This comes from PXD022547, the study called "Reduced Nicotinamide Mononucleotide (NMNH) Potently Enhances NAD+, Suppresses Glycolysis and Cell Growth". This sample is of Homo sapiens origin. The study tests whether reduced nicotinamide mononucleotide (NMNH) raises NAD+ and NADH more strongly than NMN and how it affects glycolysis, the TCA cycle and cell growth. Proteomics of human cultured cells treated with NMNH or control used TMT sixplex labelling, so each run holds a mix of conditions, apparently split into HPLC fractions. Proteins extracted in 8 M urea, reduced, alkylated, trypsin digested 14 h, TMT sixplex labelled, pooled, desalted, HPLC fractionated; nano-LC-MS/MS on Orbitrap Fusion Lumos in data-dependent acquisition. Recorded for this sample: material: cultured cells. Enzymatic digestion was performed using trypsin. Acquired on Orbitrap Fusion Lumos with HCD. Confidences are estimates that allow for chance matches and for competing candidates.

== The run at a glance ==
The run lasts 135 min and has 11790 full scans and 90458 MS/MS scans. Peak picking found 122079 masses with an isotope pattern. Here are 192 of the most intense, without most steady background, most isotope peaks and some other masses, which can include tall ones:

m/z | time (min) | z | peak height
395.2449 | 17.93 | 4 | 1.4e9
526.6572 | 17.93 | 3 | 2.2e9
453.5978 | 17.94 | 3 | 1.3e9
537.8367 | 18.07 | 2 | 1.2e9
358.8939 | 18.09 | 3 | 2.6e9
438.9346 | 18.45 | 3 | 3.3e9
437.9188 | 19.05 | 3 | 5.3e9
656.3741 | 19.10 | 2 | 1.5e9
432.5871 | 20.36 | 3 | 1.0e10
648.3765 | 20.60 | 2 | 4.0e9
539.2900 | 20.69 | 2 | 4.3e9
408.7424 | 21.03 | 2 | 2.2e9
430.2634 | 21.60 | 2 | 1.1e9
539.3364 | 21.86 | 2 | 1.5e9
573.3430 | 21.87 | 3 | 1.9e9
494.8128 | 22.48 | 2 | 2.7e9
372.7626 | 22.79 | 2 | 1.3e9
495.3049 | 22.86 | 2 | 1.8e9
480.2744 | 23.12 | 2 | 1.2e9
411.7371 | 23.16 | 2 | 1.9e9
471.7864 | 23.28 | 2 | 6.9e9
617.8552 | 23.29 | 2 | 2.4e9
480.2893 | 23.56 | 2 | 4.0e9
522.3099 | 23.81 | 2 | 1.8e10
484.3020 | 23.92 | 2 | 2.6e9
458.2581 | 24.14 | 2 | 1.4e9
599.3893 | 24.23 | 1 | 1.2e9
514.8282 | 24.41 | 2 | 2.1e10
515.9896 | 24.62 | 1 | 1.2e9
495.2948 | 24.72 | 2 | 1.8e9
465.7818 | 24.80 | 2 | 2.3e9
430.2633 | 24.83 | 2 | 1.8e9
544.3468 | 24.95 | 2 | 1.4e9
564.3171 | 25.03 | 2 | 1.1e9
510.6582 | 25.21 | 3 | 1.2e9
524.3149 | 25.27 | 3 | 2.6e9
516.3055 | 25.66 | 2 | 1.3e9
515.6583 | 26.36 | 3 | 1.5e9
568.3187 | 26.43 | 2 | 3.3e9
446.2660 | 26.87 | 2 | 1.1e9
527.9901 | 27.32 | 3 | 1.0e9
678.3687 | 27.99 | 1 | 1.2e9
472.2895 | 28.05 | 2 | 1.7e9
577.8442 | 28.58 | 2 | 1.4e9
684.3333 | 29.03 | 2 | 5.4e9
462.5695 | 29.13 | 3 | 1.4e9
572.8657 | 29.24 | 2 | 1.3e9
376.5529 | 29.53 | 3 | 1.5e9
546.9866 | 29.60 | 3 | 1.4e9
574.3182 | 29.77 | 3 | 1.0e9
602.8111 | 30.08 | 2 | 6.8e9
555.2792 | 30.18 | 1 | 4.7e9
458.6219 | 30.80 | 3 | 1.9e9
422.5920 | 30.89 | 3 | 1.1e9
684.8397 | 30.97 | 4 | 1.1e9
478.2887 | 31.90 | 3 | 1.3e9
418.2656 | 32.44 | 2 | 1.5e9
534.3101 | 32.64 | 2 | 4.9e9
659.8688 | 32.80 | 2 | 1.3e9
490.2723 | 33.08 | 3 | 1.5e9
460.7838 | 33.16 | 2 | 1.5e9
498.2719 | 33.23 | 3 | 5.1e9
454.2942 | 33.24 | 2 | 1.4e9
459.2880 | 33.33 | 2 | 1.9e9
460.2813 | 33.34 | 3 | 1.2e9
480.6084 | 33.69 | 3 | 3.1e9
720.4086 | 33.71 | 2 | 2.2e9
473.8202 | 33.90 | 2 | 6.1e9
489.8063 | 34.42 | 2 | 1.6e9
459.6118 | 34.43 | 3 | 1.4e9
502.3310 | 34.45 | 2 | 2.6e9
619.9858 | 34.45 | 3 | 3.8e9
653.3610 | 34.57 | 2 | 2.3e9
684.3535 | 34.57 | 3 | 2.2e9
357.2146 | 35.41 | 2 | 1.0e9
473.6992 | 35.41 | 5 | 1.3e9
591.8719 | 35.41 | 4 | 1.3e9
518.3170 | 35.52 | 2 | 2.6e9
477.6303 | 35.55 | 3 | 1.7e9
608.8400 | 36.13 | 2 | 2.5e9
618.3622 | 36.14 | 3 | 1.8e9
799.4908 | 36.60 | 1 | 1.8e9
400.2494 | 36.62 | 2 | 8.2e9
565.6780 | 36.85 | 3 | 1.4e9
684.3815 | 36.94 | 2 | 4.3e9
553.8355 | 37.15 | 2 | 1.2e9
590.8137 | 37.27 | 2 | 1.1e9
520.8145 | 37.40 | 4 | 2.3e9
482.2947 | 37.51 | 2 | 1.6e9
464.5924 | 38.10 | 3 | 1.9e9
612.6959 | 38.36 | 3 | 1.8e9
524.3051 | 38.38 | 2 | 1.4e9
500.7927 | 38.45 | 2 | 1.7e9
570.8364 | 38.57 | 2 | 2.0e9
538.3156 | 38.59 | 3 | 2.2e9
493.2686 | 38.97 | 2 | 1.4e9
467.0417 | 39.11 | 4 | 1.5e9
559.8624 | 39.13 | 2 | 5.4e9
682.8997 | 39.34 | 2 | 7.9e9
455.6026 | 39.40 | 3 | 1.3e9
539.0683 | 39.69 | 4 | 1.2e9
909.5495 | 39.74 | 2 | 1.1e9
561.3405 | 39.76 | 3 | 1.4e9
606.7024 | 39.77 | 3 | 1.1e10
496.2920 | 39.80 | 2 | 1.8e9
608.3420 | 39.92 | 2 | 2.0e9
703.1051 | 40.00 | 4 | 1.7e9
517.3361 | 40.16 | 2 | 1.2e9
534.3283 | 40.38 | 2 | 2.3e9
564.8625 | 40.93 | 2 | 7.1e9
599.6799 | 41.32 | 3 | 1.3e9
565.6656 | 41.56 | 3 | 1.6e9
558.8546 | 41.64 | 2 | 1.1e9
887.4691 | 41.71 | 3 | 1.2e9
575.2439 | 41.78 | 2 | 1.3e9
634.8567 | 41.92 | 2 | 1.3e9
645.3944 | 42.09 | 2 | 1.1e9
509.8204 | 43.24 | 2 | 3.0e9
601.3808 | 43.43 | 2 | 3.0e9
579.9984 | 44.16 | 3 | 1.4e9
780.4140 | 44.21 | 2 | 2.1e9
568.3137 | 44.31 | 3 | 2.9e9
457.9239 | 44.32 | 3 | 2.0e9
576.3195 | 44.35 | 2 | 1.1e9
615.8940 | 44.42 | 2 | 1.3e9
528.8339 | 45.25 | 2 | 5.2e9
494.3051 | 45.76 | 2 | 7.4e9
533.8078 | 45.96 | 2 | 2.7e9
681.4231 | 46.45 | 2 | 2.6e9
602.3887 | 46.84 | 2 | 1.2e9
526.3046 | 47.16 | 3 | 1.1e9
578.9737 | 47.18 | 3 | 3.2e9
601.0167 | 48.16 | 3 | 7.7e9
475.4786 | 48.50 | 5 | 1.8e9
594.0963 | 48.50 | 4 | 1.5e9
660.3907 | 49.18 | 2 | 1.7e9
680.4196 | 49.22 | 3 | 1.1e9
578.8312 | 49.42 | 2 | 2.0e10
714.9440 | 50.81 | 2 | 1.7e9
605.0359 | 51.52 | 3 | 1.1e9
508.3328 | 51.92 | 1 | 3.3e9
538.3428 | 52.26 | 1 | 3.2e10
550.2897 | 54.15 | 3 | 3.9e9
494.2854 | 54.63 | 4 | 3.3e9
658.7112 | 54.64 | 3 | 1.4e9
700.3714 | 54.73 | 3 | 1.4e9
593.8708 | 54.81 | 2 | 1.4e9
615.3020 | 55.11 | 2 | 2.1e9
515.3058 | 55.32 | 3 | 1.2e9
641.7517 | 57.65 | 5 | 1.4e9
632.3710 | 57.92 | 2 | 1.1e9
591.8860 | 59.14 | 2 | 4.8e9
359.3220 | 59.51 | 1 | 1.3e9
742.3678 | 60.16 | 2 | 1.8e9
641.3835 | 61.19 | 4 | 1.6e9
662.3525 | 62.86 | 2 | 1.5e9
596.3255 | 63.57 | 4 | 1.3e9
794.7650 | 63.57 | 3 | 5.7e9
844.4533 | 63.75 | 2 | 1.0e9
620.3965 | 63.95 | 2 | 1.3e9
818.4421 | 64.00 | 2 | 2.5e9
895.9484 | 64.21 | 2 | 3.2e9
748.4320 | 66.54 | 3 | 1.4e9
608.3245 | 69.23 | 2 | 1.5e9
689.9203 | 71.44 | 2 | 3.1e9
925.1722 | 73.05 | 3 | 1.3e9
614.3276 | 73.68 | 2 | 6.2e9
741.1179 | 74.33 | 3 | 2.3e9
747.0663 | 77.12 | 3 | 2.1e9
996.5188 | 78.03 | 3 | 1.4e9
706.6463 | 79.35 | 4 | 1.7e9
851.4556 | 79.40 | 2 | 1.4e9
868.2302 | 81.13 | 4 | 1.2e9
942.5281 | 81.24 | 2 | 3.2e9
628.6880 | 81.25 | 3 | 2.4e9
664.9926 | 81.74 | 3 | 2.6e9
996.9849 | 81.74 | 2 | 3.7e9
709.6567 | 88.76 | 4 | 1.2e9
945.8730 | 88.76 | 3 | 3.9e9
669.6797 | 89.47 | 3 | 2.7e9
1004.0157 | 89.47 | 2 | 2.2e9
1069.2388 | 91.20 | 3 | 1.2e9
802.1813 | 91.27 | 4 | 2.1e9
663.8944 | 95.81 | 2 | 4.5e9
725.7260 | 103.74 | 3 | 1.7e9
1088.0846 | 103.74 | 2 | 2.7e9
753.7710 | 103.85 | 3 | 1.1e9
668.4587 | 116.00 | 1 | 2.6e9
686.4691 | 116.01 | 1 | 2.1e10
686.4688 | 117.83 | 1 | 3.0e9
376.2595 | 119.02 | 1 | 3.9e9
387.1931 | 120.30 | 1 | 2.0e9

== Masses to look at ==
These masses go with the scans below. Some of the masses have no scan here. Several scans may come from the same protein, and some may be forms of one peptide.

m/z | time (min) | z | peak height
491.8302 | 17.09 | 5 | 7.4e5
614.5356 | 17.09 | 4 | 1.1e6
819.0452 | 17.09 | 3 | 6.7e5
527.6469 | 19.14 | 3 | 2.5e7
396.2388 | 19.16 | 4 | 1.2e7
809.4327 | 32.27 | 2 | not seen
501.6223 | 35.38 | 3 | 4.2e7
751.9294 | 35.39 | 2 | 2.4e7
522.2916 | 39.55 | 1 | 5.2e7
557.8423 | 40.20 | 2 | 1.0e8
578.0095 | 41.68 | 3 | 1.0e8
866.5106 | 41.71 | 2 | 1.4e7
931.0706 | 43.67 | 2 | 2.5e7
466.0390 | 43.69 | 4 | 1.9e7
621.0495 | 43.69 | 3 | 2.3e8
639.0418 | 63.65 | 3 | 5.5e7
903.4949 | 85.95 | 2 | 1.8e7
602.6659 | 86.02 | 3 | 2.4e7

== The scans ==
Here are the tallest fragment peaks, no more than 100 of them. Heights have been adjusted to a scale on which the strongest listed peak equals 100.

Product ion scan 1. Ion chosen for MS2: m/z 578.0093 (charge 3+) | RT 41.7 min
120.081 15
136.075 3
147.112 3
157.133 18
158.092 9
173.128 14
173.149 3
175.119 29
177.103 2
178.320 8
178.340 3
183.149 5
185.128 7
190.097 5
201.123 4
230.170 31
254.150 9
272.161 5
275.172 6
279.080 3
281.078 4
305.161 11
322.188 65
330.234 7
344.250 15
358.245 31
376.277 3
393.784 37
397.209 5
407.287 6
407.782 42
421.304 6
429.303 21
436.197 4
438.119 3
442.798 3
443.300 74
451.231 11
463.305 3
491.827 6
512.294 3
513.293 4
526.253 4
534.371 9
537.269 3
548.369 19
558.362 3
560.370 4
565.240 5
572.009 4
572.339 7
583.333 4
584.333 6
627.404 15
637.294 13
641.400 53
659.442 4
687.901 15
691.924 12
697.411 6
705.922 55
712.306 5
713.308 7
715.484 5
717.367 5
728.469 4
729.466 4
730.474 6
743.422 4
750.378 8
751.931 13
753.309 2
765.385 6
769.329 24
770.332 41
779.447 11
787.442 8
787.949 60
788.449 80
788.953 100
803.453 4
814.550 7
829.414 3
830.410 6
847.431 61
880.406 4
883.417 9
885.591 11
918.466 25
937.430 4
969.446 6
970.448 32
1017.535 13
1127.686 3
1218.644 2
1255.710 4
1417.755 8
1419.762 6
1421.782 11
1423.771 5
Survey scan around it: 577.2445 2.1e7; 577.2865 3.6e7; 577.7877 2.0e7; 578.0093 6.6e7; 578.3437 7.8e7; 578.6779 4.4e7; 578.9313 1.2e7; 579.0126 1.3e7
Proposed sequence: (+229.16)-QK(+229.16)VAPLGEEFR 0.99
Source protein: Apolipoprotein A-I (APOA1, P15497, Bos taurus), a common contaminant
What each peak is:
443.300,b4++
322.188,y2
847.431,y7
705.922,b9++
641.400,b8++
407.782,b3++
230.170,cleaved tag
358.245,b2++
175.119,y1
918.466,y8
548.369,b6++
687.901,y10++
120.081,imm(F)
1017.535,y9
637.294,y5
885.591,b4
451.231,y3
305.161,y2-NH3
158.092,y1-NH3
750.378,y6
572.339,prec-NH3+++
814.550,b3
330.234,a1
491.827,b5++
830.410,y7-NH3
697.411,b9-NH3++
715.484,b2
397.209,internal PLGE
572.009,prec-H2O+++
526.253,internal PLGEE
829.414,y7-H2O

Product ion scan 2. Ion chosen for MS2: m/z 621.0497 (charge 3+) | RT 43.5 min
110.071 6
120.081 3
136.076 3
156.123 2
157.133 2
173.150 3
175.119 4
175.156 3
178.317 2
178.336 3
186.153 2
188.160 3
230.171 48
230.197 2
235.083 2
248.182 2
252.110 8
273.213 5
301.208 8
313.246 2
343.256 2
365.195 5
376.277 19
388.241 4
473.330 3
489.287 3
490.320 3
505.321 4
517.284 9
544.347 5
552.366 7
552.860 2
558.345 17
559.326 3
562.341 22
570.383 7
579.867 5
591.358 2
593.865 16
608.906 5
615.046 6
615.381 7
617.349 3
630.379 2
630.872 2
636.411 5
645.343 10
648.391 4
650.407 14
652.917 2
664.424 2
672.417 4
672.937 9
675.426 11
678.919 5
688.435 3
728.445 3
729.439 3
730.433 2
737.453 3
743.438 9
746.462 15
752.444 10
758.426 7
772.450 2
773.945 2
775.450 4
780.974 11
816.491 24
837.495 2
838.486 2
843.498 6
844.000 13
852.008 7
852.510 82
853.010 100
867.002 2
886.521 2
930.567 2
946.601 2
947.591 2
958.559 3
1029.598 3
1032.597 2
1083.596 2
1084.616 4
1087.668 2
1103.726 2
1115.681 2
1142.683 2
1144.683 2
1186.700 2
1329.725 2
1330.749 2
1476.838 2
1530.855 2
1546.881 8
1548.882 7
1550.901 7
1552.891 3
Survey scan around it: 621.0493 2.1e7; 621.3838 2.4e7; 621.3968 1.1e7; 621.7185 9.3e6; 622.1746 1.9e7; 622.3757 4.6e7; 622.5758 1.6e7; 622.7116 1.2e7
Proposed sequence: (+229.16)-ASEQLK(+229.16)ALGEK(+229.16) 0.99
Source protein: Apolipoprotein A-I (APOA1, P15497, Bos taurus), a common contaminant
What each peak is:
230.171,cleaved tag
562.341,y3
376.277,y1
558.345,b6++
593.865,b7++
746.462,y5
650.407,b8++
780.974,y10++
675.426,y4
645.343,b4
743.438,b10++
672.937,y8++
517.284,b3
301.208,b1
758.426,b5
615.381,prec-NH3+++
552.366,y6++
615.046,prec-H2O+++
678.919,b9++
608.906,y7++
273.213,a1
388.241,b2
505.321,y2
737.453,y9++
729.439,y5-NH3
617.349,a4
489.287,a3
728.445,y5-H2O
1115.681,b6
730.433,a5
1103.726,y6
664.424,y8-NH3++

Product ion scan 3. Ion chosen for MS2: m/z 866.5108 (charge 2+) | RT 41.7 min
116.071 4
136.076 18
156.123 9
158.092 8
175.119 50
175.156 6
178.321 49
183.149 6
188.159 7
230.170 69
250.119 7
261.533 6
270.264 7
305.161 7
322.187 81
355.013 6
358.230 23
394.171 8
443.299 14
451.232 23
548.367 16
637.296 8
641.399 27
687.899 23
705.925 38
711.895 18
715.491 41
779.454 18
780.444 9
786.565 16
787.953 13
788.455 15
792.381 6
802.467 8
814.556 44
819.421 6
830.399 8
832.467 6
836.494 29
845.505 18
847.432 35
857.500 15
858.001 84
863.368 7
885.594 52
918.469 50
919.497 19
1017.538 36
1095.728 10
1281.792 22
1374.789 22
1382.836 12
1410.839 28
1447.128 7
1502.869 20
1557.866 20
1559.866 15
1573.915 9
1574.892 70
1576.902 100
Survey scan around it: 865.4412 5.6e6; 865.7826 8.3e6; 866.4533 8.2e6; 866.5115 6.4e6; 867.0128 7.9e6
The same neutral mass as scan 1, in a different charge state and at about the same time. Recurring here: scan 1's y1, y2, y3, y5, y7, y8, y9 and y10++.
Proposed sequence: (+229.16)-QK(+229.16)VAPLGEEFR 0.99
Source protein: Apolipoprotein A-I (APOA1, P15497, Bos taurus), a common contaminant
What each peak is:
858.001,prec-NH3++
322.187,y2
230.170,cleaved tag
885.594,b4
918.469,y8
175.119,y1
814.556,b3
715.491,b2
705.925,b9++
1017.538,y9
847.432,y7
1410.839,b9
641.399,b8++
687.899,y10++
358.230,b1
451.232,y3
1374.789,y10
1281.792,b8
779.454,b10++
548.367,b6++
786.565,a3
857.500,prec-H2O++
1382.836,a9
1095.728,b6
637.296,y5
158.092,y1-NH3
830.399,y7-NH3
305.161,y2-NH3

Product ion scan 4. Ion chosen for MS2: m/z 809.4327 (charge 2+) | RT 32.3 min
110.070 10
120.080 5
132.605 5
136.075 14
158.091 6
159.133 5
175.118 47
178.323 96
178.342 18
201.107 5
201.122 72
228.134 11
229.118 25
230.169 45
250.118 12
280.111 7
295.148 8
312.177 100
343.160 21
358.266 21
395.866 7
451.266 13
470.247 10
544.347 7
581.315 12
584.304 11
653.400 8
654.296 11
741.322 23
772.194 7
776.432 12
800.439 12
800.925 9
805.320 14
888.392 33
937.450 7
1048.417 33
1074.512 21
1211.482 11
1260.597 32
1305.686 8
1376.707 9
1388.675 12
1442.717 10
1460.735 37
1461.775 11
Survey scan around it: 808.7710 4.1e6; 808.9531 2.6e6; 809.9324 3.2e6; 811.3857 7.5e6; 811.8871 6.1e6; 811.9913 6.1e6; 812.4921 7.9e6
Proposed sequence: (+229.16)-KWHEEVEIYR 0.85; else another sequence or form 0.15
Source protein: Apolipoprotein A-I (APOA1, P15497, Bos taurus), a common contaminant
What each peak is:
175.118,y1
230.169,cleaved tag
1260.597,y9
358.266,b1
1074.512,y8
136.075,imm(Y)
451.266,y3
800.439,prec-H2O++
584.304,b7++
470.247,b5++
110.070,imm(H)
800.925,prec-NH3++
653.400,a3
544.347,b2
937.450,y7
158.091,y1-NH3

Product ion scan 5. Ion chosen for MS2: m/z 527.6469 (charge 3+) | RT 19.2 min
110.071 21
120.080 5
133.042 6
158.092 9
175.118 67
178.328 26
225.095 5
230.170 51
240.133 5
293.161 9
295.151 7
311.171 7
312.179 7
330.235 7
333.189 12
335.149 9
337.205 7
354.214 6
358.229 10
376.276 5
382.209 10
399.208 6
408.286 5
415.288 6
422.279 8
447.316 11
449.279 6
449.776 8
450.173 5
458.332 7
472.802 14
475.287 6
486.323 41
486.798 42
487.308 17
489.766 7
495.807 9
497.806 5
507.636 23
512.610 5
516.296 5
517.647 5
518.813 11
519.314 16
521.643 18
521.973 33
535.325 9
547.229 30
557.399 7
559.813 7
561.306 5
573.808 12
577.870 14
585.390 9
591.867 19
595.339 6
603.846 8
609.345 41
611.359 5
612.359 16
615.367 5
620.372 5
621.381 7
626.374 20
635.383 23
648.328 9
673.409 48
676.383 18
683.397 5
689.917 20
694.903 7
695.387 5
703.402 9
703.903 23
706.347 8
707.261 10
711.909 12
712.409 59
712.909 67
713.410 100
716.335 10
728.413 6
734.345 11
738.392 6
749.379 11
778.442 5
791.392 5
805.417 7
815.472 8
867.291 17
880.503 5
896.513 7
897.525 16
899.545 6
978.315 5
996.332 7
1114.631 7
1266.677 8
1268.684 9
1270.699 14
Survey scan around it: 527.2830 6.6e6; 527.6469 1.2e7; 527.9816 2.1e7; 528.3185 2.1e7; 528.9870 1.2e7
Proposed sequence: (+229.16)-QQK(+229.16)EPLSHR 0.99
Source protein: Formin-binding protein 1 (FNBP1, Q96RU3)
What each peak is:
175.118,y1
230.170,cleaved tag
486.798,b4++
609.345,y5
521.973,prec-NH3+++
635.383,b7++
703.903,b8++
110.071,imm(H)
626.374,b7-H2O++
591.867,b6++
521.643,prec-H2O+++
612.359,y8++
358.229,b1
158.092,y1-NH3
535.325,b5++
422.279,b3++
603.846,y8-NH3++
312.179,y2
694.903,b8-H2O++
295.151,y2-NH3
330.235,a1
399.208,y3
738.392,y6
615.367,internal QK(+229.16)E
695.387,b8-NH3++

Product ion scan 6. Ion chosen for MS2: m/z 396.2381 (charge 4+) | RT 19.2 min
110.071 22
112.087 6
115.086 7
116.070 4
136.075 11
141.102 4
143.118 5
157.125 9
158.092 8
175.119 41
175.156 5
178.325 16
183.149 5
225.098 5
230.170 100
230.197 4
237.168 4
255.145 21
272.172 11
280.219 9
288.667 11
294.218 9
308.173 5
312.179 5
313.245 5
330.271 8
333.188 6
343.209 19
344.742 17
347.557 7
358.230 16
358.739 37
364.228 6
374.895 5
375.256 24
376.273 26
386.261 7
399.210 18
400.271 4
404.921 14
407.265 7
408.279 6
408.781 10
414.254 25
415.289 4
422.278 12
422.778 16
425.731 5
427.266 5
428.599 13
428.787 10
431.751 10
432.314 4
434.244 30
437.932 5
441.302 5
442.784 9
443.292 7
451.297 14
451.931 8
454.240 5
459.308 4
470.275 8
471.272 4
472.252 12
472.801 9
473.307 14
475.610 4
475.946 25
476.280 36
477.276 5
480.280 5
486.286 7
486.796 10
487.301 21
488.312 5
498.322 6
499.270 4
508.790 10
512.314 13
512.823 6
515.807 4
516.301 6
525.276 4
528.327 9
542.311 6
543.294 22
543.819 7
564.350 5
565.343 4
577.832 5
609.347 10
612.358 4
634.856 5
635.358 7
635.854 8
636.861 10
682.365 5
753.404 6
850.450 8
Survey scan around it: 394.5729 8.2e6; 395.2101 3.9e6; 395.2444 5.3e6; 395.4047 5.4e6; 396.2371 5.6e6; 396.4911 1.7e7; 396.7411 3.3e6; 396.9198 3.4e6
Proposed sequence: (+229.16)-QQK(+229.16)EPLSHR as its M+1 isotope 0.85; else another sequence or form 0.15
Source protein: Formin-binding protein 1 (FNBP1, Q96RU3)
What each peak is:
230.170,cleaved tag
175.119,y1
110.071,imm(H)
487.301,b4++ iso1
399.210,y3
422.778,b3++ iso1
358.230,b1
422.278,b3++
609.347,y5
486.796,b4++
158.092,y1-NH3
486.286,b2
112.087,imm(R-NH3)
312.179,y2
612.358,y8++

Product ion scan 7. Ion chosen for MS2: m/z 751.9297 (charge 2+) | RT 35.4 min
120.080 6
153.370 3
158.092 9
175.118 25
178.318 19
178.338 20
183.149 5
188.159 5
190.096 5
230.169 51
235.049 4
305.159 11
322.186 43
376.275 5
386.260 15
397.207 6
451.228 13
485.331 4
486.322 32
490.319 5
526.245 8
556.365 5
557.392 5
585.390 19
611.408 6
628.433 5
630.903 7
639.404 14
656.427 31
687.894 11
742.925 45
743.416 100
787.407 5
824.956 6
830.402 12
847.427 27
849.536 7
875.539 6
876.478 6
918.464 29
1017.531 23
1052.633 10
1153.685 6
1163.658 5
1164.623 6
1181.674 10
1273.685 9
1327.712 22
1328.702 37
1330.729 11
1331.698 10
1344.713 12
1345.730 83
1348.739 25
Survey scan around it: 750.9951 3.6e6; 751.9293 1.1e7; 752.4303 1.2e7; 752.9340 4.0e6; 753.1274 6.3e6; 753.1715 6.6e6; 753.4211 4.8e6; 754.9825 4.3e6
Relative to scan 1, the neutral mass is about 229.16 Da lighter. The peaks in common include scan 1's y1, y2, y3, y7, y8, y9 and y10++. Moved by the same mass: scan 1's b2 to 486.322, b3 to 585.390, b4 to 656.427.
Proposed sequence: QK(+229.16)VAPLGEEFR 0.99
Source protein: Apolipoprotein A-I (APOA1, P15497, Bos taurus), a common contaminant
What each peak is:
743.416,prec-NH3++
230.169,cleaved tag
742.925,prec-H2O++
322.186,y2
486.322,b2
656.427,b4
918.464,y8
847.427,y7
175.118,y1
1017.531,y9
585.390,b3
639.404,b4-NH3
451.228,y3
830.402,y7-NH3
305.159,y2-NH3
687.894,y10++
1052.633,b8
1181.674,b9
158.092,y1-NH3
526.245,internal PLGEE
849.536,b6-NH3
120.080,imm(F)
397.207,internal PLGE
628.433,a4
557.392,a3
1163.658,b9-H2O

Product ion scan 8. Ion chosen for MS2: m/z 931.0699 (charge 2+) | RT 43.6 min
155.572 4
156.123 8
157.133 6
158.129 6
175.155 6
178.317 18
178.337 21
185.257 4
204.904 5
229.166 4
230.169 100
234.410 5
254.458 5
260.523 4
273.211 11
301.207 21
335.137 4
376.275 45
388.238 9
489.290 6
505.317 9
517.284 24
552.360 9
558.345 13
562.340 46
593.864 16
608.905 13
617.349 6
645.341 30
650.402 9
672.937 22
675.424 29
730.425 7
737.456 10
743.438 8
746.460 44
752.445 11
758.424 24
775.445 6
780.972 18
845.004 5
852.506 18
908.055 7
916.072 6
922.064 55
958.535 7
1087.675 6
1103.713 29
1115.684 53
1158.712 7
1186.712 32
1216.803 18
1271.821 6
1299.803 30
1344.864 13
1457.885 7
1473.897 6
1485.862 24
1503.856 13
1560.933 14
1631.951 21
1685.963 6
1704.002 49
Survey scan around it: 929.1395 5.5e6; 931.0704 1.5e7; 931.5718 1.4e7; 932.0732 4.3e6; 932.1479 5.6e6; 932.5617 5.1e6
Same neutral mass as scan 2, at another charge and at about the same time. Shared peaks include scan 2's y4, y5, y6, y6++, y7++, y8++, y9++ and y10++.
Proposed sequence: (+229.16)-ASEQLK(+229.16)ALGEK(+229.16) 0.99
Source protein: Apolipoprotein A-I (APOA1, P15497, Bos taurus), a common contaminant
What each peak is:
230.169,cleaved tag
922.064,prec-H2O++
1115.684,b6
562.340,y3
376.275,y1
746.460,y5
1186.712,b7
645.341,b4
1299.803,b8
675.424,y4
1103.713,y6
758.424,b5
1485.862,b10
517.284,b3
672.937,y8++
301.207,b1
780.972,y10++
1216.803,y7
593.864,b7++
1560.933,y10
608.905,y7++
1344.864,y8
558.345,b6++
273.211,a1
737.456,y9++
552.360,y6++
650.402,b8++
388.238,b2
505.317,y2
743.438,b10++
730.425,a5
1473.897,y9
617.349,a4
489.290,a3

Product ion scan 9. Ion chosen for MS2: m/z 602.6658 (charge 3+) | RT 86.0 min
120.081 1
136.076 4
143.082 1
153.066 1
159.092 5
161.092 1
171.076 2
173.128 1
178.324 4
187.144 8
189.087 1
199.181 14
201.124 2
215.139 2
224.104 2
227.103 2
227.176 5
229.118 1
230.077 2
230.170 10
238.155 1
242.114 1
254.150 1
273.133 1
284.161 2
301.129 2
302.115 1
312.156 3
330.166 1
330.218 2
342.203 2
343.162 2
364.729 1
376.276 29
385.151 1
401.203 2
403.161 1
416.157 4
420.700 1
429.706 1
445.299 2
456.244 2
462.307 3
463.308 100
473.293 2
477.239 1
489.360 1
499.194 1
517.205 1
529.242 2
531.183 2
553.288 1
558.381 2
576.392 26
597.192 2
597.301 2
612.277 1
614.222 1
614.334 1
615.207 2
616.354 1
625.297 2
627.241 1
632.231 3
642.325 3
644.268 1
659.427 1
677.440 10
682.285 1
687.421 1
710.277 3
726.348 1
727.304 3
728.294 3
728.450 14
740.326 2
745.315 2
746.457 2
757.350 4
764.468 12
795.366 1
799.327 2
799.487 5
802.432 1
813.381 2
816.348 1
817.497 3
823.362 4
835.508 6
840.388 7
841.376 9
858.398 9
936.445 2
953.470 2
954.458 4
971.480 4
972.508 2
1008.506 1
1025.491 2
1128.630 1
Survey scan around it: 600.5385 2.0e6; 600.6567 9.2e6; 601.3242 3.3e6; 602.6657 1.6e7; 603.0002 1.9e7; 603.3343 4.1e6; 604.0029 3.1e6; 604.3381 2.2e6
Proposed sequence: LLDNWDTLASTLSK(+229.16) 0.99
Source protein: Apolipoprotein A-I (APOA1, P15497, Bos taurus), a common contaminant
What each peak is:
463.308,y2
376.276,y1
576.392,y3
199.181,a2
764.468,y5
677.440,y4
230.170,cleaved tag
858.398,b7
841.376,b7-NH3
187.144,internal TL-CO
840.388,b7-H2O
835.508,y6
159.092,imm(W)
227.176,b2
971.480,b8
954.458,b8-NH3
416.157,internal DNW
757.350,b6
312.156,internal DTL-H2O
642.325,b5
817.497,y6-H2O
215.139,internal TL
171.076,internal ST-H2O
230.077,internal DN
445.299,y2-H2O
330.218,y4-H2O++
342.203,b3
456.244,b4
343.162,internal LDN
953.470,b8-H2O
558.381,y3-H2O
740.326,b6-NH3
746.457,y5-H2O
401.203,internal DTLA
201.124,internal LS
529.242,internal LDNW
531.183,internal DNWD
1025.491,b9-NH3
301.129,internal NW
625.297,b5-NH3
161.092,internal ST-CO
614.334,a5
385.151,internal WDT-H2O
659.427,y4-H2O
173.128,internal LS-CO
189.087,internal ST
273.133,internal NW-CO
517.205,internal NWDT
330.166,internal DTL
403.161,internal WDT
302.115,internal WD
229.118,internal LD

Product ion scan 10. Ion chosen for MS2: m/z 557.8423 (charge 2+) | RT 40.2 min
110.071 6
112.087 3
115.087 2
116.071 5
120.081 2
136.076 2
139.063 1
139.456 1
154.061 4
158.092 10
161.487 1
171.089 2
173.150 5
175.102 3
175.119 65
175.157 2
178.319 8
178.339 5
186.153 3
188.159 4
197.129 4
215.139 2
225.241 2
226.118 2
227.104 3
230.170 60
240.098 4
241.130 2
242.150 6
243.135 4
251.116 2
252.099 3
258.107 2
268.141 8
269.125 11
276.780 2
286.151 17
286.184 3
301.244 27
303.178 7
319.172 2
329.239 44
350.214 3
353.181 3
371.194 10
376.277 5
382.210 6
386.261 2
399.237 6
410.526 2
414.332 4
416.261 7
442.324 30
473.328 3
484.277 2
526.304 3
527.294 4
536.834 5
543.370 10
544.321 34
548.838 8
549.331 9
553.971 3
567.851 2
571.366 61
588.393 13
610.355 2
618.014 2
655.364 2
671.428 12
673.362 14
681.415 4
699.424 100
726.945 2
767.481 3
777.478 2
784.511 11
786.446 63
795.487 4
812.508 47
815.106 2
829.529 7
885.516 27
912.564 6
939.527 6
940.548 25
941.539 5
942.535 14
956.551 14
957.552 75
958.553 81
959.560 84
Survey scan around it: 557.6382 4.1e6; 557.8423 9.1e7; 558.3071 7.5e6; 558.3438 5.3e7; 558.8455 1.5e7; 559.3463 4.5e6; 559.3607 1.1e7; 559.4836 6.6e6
Proposed sequence: (+229.16)-VLEQLQR 0.99
Source protein: Ubiquitin-like protein 4A (UBL4A, P11441)
What each peak is:
699.424,b4
175.119,y1
786.446,y6
571.366,b3
230.170,cleaved tag
812.508,b5
329.239,b1
544.321,y4
442.324,b2
301.244,a1
286.151,y2-NH3
673.362,y5
671.428,a4
784.511,a5
158.092,y1-NH3
371.194,internal LEQ
543.370,a3
549.331,prec-NH3++
548.838,prec-H2O++
416.261,y3
303.178,y2
399.237,y3-NH3
242.150,internal QL
527.294,y4-NH3
795.487,b5-NH3
243.135,internal LE
414.332,a2
681.415,b4-H2O
240.098,internal EQ-H2O
353.181,internal LEQ-H2O
112.087,imm(R-NH3)
484.277,internal LEQL
258.107,internal EQ
215.139,internal LE-CO

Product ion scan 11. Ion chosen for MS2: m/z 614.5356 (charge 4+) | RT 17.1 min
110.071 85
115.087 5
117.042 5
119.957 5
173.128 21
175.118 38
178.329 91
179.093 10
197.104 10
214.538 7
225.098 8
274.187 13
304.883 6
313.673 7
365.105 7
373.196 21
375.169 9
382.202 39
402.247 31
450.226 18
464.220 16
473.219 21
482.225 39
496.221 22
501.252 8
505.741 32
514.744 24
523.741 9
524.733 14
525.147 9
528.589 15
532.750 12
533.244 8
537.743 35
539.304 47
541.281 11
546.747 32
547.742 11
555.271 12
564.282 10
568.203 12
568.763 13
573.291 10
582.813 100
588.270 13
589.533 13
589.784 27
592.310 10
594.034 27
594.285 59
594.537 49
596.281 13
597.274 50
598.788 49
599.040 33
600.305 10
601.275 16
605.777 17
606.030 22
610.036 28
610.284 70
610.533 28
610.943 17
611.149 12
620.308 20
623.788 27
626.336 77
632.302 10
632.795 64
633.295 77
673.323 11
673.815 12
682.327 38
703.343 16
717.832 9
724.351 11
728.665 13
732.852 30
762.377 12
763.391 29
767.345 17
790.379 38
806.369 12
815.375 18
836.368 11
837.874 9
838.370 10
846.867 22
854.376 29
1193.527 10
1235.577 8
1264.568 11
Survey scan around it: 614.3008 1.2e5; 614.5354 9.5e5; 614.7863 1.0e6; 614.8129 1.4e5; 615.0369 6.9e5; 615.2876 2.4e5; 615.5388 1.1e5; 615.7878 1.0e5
Proposed sequence: (+229.16)-DSSTM(+15.99)SHTVAGGGSGDHSHQVR 0.99
Source protein: Protein kinase C iota type (PRKCI, P41743)
What each peak is:
110.071,imm(H)
633.295,y13++ iso1
626.336,y5
610.284,prec-NH3++++
632.795,y13++
597.274,y12++
539.304,y4
382.202,y6++
175.118,y1
790.379,b6-CH4SO
682.327,y14++
537.743,b8-H2O++
546.747,b8++
402.247,y3
732.852,y15++
763.391,y6
854.376,b6
610.533,prec-NH3++++ iso1
610.036,prec-H2O++++
623.788,y13-H2O++
496.221,b7++
846.867,b16++
373.196,y6-H2O++
620.308,b4
767.345,b5
703.343,b5-CH4SO
588.270,y12-H2O++
274.187,y2
568.763,y11++
596.281,b9++
673.815,y14-NH3++
836.368,b6-H2O
673.323,y14-H2O++
1264.568,y13
1193.527,y12
838.370,b16-H2O++ iso1
197.104,internal SH-CO
592.310,a4
837.874,b16-H2O++
225.098,internal SH
501.252,b3-H2O
313.673,y5++

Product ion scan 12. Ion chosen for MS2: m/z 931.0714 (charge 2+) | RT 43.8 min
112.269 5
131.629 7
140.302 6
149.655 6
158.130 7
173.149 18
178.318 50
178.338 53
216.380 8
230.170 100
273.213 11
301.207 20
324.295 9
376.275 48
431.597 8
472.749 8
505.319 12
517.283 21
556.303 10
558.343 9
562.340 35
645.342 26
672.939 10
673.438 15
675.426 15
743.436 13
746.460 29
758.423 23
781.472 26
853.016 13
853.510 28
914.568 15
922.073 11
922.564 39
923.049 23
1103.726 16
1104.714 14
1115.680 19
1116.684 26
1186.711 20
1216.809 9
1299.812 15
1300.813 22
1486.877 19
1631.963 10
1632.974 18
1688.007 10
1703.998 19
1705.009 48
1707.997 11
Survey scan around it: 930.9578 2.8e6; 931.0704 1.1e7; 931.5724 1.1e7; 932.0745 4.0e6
Same neutral mass as scan 2, at another charge and at about the same time. The peaks in common include that scan's b10++, y1, y2, y3, y4, y5, y6 and y8++.
Proposed sequence: (+229.16)-ASEQLK(+229.16)ALGEK(+229.16) 0.99
Source protein: Apolipoprotein A-I (APOA1, P15497, Bos taurus), a common contaminant
What each peak is:
230.170,cleaved tag
376.275,y1
922.564,prec-NH3++
562.340,y3
746.460,y5
645.342,b4
758.423,b5
1300.813,b8 iso1
517.283,b3
301.207,b1
1186.711,b7
1115.680,b6
1103.726,y6
675.426,y4
1299.812,b8
673.438,y8++ iso1
743.436,b10++
505.319,y2
922.073,prec-H2O++
273.213,a1
672.939,y8++
1216.809,y7
558.343,b6++

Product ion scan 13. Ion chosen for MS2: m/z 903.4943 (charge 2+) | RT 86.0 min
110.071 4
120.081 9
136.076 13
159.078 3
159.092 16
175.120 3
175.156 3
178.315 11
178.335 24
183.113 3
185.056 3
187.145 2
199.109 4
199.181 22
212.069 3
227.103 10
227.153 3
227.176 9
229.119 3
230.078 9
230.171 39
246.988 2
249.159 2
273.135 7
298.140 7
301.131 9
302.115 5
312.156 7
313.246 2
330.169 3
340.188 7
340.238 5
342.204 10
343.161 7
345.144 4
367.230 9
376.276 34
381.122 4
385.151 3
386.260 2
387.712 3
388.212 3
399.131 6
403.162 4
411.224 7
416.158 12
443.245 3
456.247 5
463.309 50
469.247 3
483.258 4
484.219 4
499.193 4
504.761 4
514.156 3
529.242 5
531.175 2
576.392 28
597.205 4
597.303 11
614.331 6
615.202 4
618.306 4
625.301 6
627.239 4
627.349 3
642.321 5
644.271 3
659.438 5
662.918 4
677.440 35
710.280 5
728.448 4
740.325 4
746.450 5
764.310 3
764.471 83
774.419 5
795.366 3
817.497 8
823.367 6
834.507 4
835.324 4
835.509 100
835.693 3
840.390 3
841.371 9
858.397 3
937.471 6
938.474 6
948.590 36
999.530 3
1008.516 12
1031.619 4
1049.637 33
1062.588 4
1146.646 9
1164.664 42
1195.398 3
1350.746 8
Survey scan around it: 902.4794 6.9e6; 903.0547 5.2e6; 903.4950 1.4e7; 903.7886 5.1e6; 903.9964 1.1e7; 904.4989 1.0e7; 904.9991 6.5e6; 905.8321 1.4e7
The same neutral mass as scan 9, at another charge and at about the same time. The peaks in common include that scan's b5, b7, y1, y2, y3, y4, y5 and y6.
Proposed sequence: LLDNWDTLASTLSK(+229.16) 0.99
Source protein: Apolipoprotein A-I (APOA1, P15497, Bos taurus), a common contaminant
What each peak is:
835.509,y6
764.471,y5
463.309,y2
1164.664,y9
230.171,cleaved tag
948.590,y7
677.440,y4
376.276,y1
1049.637,y8
576.392,y3
199.181,a2
159.092,imm(W)
416.158,internal DNW
342.204,b3
1146.646,y9-H2O
841.371,b7-NH3
230.078,internal DN
301.131,internal NW
227.176,b2
1350.746,y10
817.497,y6-H2O
273.135,internal NW-CO
312.156,internal DTL-H2O
343.161,internal LDN
625.301,b5-NH3
614.331,a5
456.247,b4
529.242,internal LDNW
746.450,y5-H2O
302.115,internal WD
659.438,y4-H2O
642.321,b5
1031.619,y8-H2O
740.325,b6-NH3
403.162,internal WDT
159.078,internal AS
858.397,b7
385.151,internal WDT-H2O
840.390,b7-H2O
229.119,internal LD
330.169,internal DTL

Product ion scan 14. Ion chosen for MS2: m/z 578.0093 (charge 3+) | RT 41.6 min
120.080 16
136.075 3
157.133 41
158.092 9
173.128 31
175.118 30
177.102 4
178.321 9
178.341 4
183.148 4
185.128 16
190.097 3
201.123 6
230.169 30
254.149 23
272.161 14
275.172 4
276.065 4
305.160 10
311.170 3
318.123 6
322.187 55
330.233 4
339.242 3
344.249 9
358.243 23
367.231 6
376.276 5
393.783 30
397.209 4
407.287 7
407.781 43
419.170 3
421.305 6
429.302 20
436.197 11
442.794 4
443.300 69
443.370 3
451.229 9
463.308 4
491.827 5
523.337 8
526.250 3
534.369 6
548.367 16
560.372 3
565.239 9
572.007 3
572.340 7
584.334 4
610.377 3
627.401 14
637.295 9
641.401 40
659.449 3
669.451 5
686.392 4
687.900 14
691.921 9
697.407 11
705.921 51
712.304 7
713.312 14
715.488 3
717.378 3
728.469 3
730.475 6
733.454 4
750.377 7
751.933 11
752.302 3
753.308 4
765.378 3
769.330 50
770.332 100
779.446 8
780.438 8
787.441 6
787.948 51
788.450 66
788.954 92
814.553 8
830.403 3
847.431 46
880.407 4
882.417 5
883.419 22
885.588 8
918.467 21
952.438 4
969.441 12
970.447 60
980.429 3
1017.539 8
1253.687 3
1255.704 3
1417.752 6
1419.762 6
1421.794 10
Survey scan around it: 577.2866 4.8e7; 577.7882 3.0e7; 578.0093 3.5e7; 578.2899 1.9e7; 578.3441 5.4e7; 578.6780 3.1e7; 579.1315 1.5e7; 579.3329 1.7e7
Same precursor as scan 1 and at about the same time. The peaks in common include that scan's y2, y3, y5, y6, y7, y8, y9 and y10++.
Proposed sequence: (+229.16)-QK(+229.16)VAPLGEEFR 0.99
Source protein: Apolipoprotein A-I (APOA1, P15497, Bos taurus), a common contaminant
What each peak is:
443.300,b4++
322.187,y2
705.921,b9++
847.431,y7
407.781,b3++
641.401,b8++
230.169,cleaved tag
175.118,y1
358.243,b2++
918.467,y8
120.080,imm(F)
548.367,b6++
687.900,y10++
697.407,b9-NH3++
305.160,y2-NH3
158.092,y1-NH3
451.229,y3
637.295,y5
885.588,b4
1017.539,y9
814.553,b3
750.377,y6
491.827,b5++
330.233,a1
397.209,internal PLGE
830.403,y7-NH3
572.007,prec-H2O+++
715.488,b2
526.250,internal PLGEE

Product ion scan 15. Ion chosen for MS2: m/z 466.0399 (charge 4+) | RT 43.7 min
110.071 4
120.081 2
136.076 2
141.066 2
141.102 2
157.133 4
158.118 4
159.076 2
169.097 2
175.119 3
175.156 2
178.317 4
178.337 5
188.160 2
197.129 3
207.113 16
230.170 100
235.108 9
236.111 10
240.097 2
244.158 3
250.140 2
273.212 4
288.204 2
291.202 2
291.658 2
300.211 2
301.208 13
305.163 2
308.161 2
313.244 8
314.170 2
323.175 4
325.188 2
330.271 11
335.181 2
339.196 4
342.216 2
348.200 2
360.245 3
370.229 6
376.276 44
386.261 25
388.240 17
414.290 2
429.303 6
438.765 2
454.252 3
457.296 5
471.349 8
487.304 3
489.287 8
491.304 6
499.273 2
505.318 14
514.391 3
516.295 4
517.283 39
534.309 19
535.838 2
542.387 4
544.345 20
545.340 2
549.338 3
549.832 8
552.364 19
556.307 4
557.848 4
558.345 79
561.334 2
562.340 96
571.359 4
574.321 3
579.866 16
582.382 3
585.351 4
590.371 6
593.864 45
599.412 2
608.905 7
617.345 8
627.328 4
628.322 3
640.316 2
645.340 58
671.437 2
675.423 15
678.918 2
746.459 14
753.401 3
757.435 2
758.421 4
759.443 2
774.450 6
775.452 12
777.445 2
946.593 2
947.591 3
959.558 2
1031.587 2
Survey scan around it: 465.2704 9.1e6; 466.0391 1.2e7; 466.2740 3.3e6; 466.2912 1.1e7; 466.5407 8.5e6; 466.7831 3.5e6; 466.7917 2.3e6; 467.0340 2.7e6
Same neutral mass as scan 12, in a different charge state and at about the same time. The peaks in common include scan 12's b4, b5, b6++, y1, y2, y3, y4 and y5.
Proposed sequence: (+229.16)-ASEQLK(+229.16)ALGEK(+229.16) 0.99
Source protein: Apolipoprotein A-I (APOA1, P15497, Bos taurus), a common contaminant
What each peak is:
230.170,cleaved tag
562.340,y3
558.345,b6++
645.340,b4
593.864,b7++
376.276,y1
517.283,b3
552.364,y6++
388.240,b2
675.423,y4
505.318,y2
746.459,y5
301.208,b1
549.832,b6-NH3++
489.287,a3
617.345,a4
471.349,internal LK(+229.16)
608.905,y7++
370.229,b2-H2O
429.303,internal K(+229.16)A
542.387,internal LK(+229.16)A
627.328,b4-H2O
758.421,b5
273.212,a1
585.351,b7-NH3++
487.304,y2-H2O
549.338,b6-H2O++
360.245,a2
244.158,y2-H2O++
499.273,b3-H2O
678.918,b9++
599.412,internal QLK(+229.16)

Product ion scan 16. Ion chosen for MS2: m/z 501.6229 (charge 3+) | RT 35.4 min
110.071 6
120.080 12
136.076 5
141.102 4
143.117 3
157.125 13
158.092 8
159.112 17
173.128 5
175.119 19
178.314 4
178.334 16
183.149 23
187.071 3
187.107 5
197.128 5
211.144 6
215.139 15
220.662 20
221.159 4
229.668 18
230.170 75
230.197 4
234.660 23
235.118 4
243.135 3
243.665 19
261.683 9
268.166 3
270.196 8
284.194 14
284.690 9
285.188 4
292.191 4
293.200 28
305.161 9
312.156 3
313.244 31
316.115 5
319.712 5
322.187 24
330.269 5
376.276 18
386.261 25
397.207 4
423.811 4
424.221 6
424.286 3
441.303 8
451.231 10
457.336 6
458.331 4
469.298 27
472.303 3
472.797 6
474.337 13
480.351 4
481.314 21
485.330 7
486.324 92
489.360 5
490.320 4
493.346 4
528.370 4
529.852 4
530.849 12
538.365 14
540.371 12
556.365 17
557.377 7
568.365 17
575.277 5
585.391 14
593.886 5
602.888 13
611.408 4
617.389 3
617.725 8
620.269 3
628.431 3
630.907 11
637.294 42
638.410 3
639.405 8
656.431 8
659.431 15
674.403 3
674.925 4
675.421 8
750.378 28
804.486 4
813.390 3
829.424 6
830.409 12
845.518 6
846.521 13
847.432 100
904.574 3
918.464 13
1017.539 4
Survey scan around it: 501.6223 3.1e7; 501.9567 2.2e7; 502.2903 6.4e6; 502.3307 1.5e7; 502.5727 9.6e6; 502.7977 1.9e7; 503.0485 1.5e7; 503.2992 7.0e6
The same neutral mass as scan 7, at another charge and at about the same time. Recurring here: scan 7's b3, b4, y1, y2, y3, y7, y8 and y9.
Proposed sequence: QK(+229.16)VAPLGEEFR 0.99
Source protein: Apolipoprotein A-I (APOA1, P15497, Bos taurus), a common contaminant
What each peak is:
847.432,y7
486.324,b2
230.170,cleaved tag
637.294,y5
293.200,b3++
750.378,y6
469.298,b2-NH3
322.187,y2
234.660,b2-H2O++
183.149,internal PL-CO
243.665,b2++
175.119,y1
568.365,b3-NH3
585.391,b3
284.194,b3-H2O++
918.464,y8
120.080,imm(F)
830.409,y7-NH3
451.231,y3
284.690,b3-NH3++
305.161,y2-NH3
639.405,b4-NH3
656.431,b4
158.092,y1-NH3
829.424,y7-H2O
211.144,internal PL
424.221,y7++
457.336,internal K(+229.16)V
319.712,b4-H2O++
316.115,internal GEE
458.331,a2
397.207,internal PLGE
1017.539,y9
528.370,internal K(+229.16)VA
620.269,y5-NH3
187.071,internal GE
268.166,internal VAP
628.431,a4

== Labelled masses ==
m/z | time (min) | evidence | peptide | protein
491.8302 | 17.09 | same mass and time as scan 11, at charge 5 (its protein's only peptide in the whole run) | (+229.16)-DSSTM(+15.99)SHTVAGGGSGDHSHQVR | PRKCI (rests on one peptide)
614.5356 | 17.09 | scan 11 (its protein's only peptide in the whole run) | (+229.16)-DSSTM(+15.99)SHTVAGGGSGDHSHQVR | PRKCI (rests on one peptide)
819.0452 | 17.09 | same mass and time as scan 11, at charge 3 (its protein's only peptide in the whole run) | (+229.16)-DSSTM(+15.99)SHTVAGGGSGDHSHQVR | PRKCI (rests on one peptide)
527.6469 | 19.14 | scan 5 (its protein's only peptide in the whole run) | (+229.16)-QQK(+229.16)EPLSHR | FNBP1 (rests on one peptide)
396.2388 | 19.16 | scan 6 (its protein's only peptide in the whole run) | (+229.16)-QQK(+229.16)EPLSHR as its M+1 isotope | FNBP1 (rests on one peptide)
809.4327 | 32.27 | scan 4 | (+229.16)-KWHEEVEIYR | APOA1 of Bos taurus, a contaminant
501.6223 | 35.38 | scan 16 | QK(+229.16)VAPLGEEFR | APOA1 of Bos taurus, a contaminant
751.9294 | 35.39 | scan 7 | QK(+229.16)VAPLGEEFR | APOA1 of Bos taurus, a contaminant
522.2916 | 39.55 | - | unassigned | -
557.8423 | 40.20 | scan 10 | (+229.16)-VLEQLQR | UBL4A
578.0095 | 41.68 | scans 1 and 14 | (+229.16)-QK(+229.16)VAPLGEEFR | APOA1 of Bos taurus, a contaminant
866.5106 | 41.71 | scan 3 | (+229.16)-QK(+229.16)VAPLGEEFR | APOA1 of Bos taurus, a contaminant
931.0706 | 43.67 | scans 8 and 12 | (+229.16)-ASEQLK(+229.16)ALGEK(+229.16) | APOA1 of Bos taurus, a contaminant
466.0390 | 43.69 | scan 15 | (+229.16)-ASEQLK(+229.16)ALGEK(+229.16) | APOA1 of Bos taurus, a contaminant
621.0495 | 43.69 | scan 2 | (+229.16)-ASEQLK(+229.16)ALGEK(+229.16) | APOA1 of Bos taurus, a contaminant
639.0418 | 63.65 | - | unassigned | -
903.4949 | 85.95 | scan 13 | LLDNWDTLASTLSK(+229.16) | APOA1 of Bos taurus, a contaminant
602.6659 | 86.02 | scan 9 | LLDNWDTLASTLSK(+229.16) | APOA1 of Bos taurus, a contaminant

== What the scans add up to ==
- Scans 1, 2, 3, 4, 7, 8, 9, 12, 13, 14, 15 and 16: 4 peptides of Apolipoprotein A-I (APOA1, P15497, Bos taurus), a common contaminant. These scans cover residues 69-82, 130-150 and 218-228 of its 265 residues.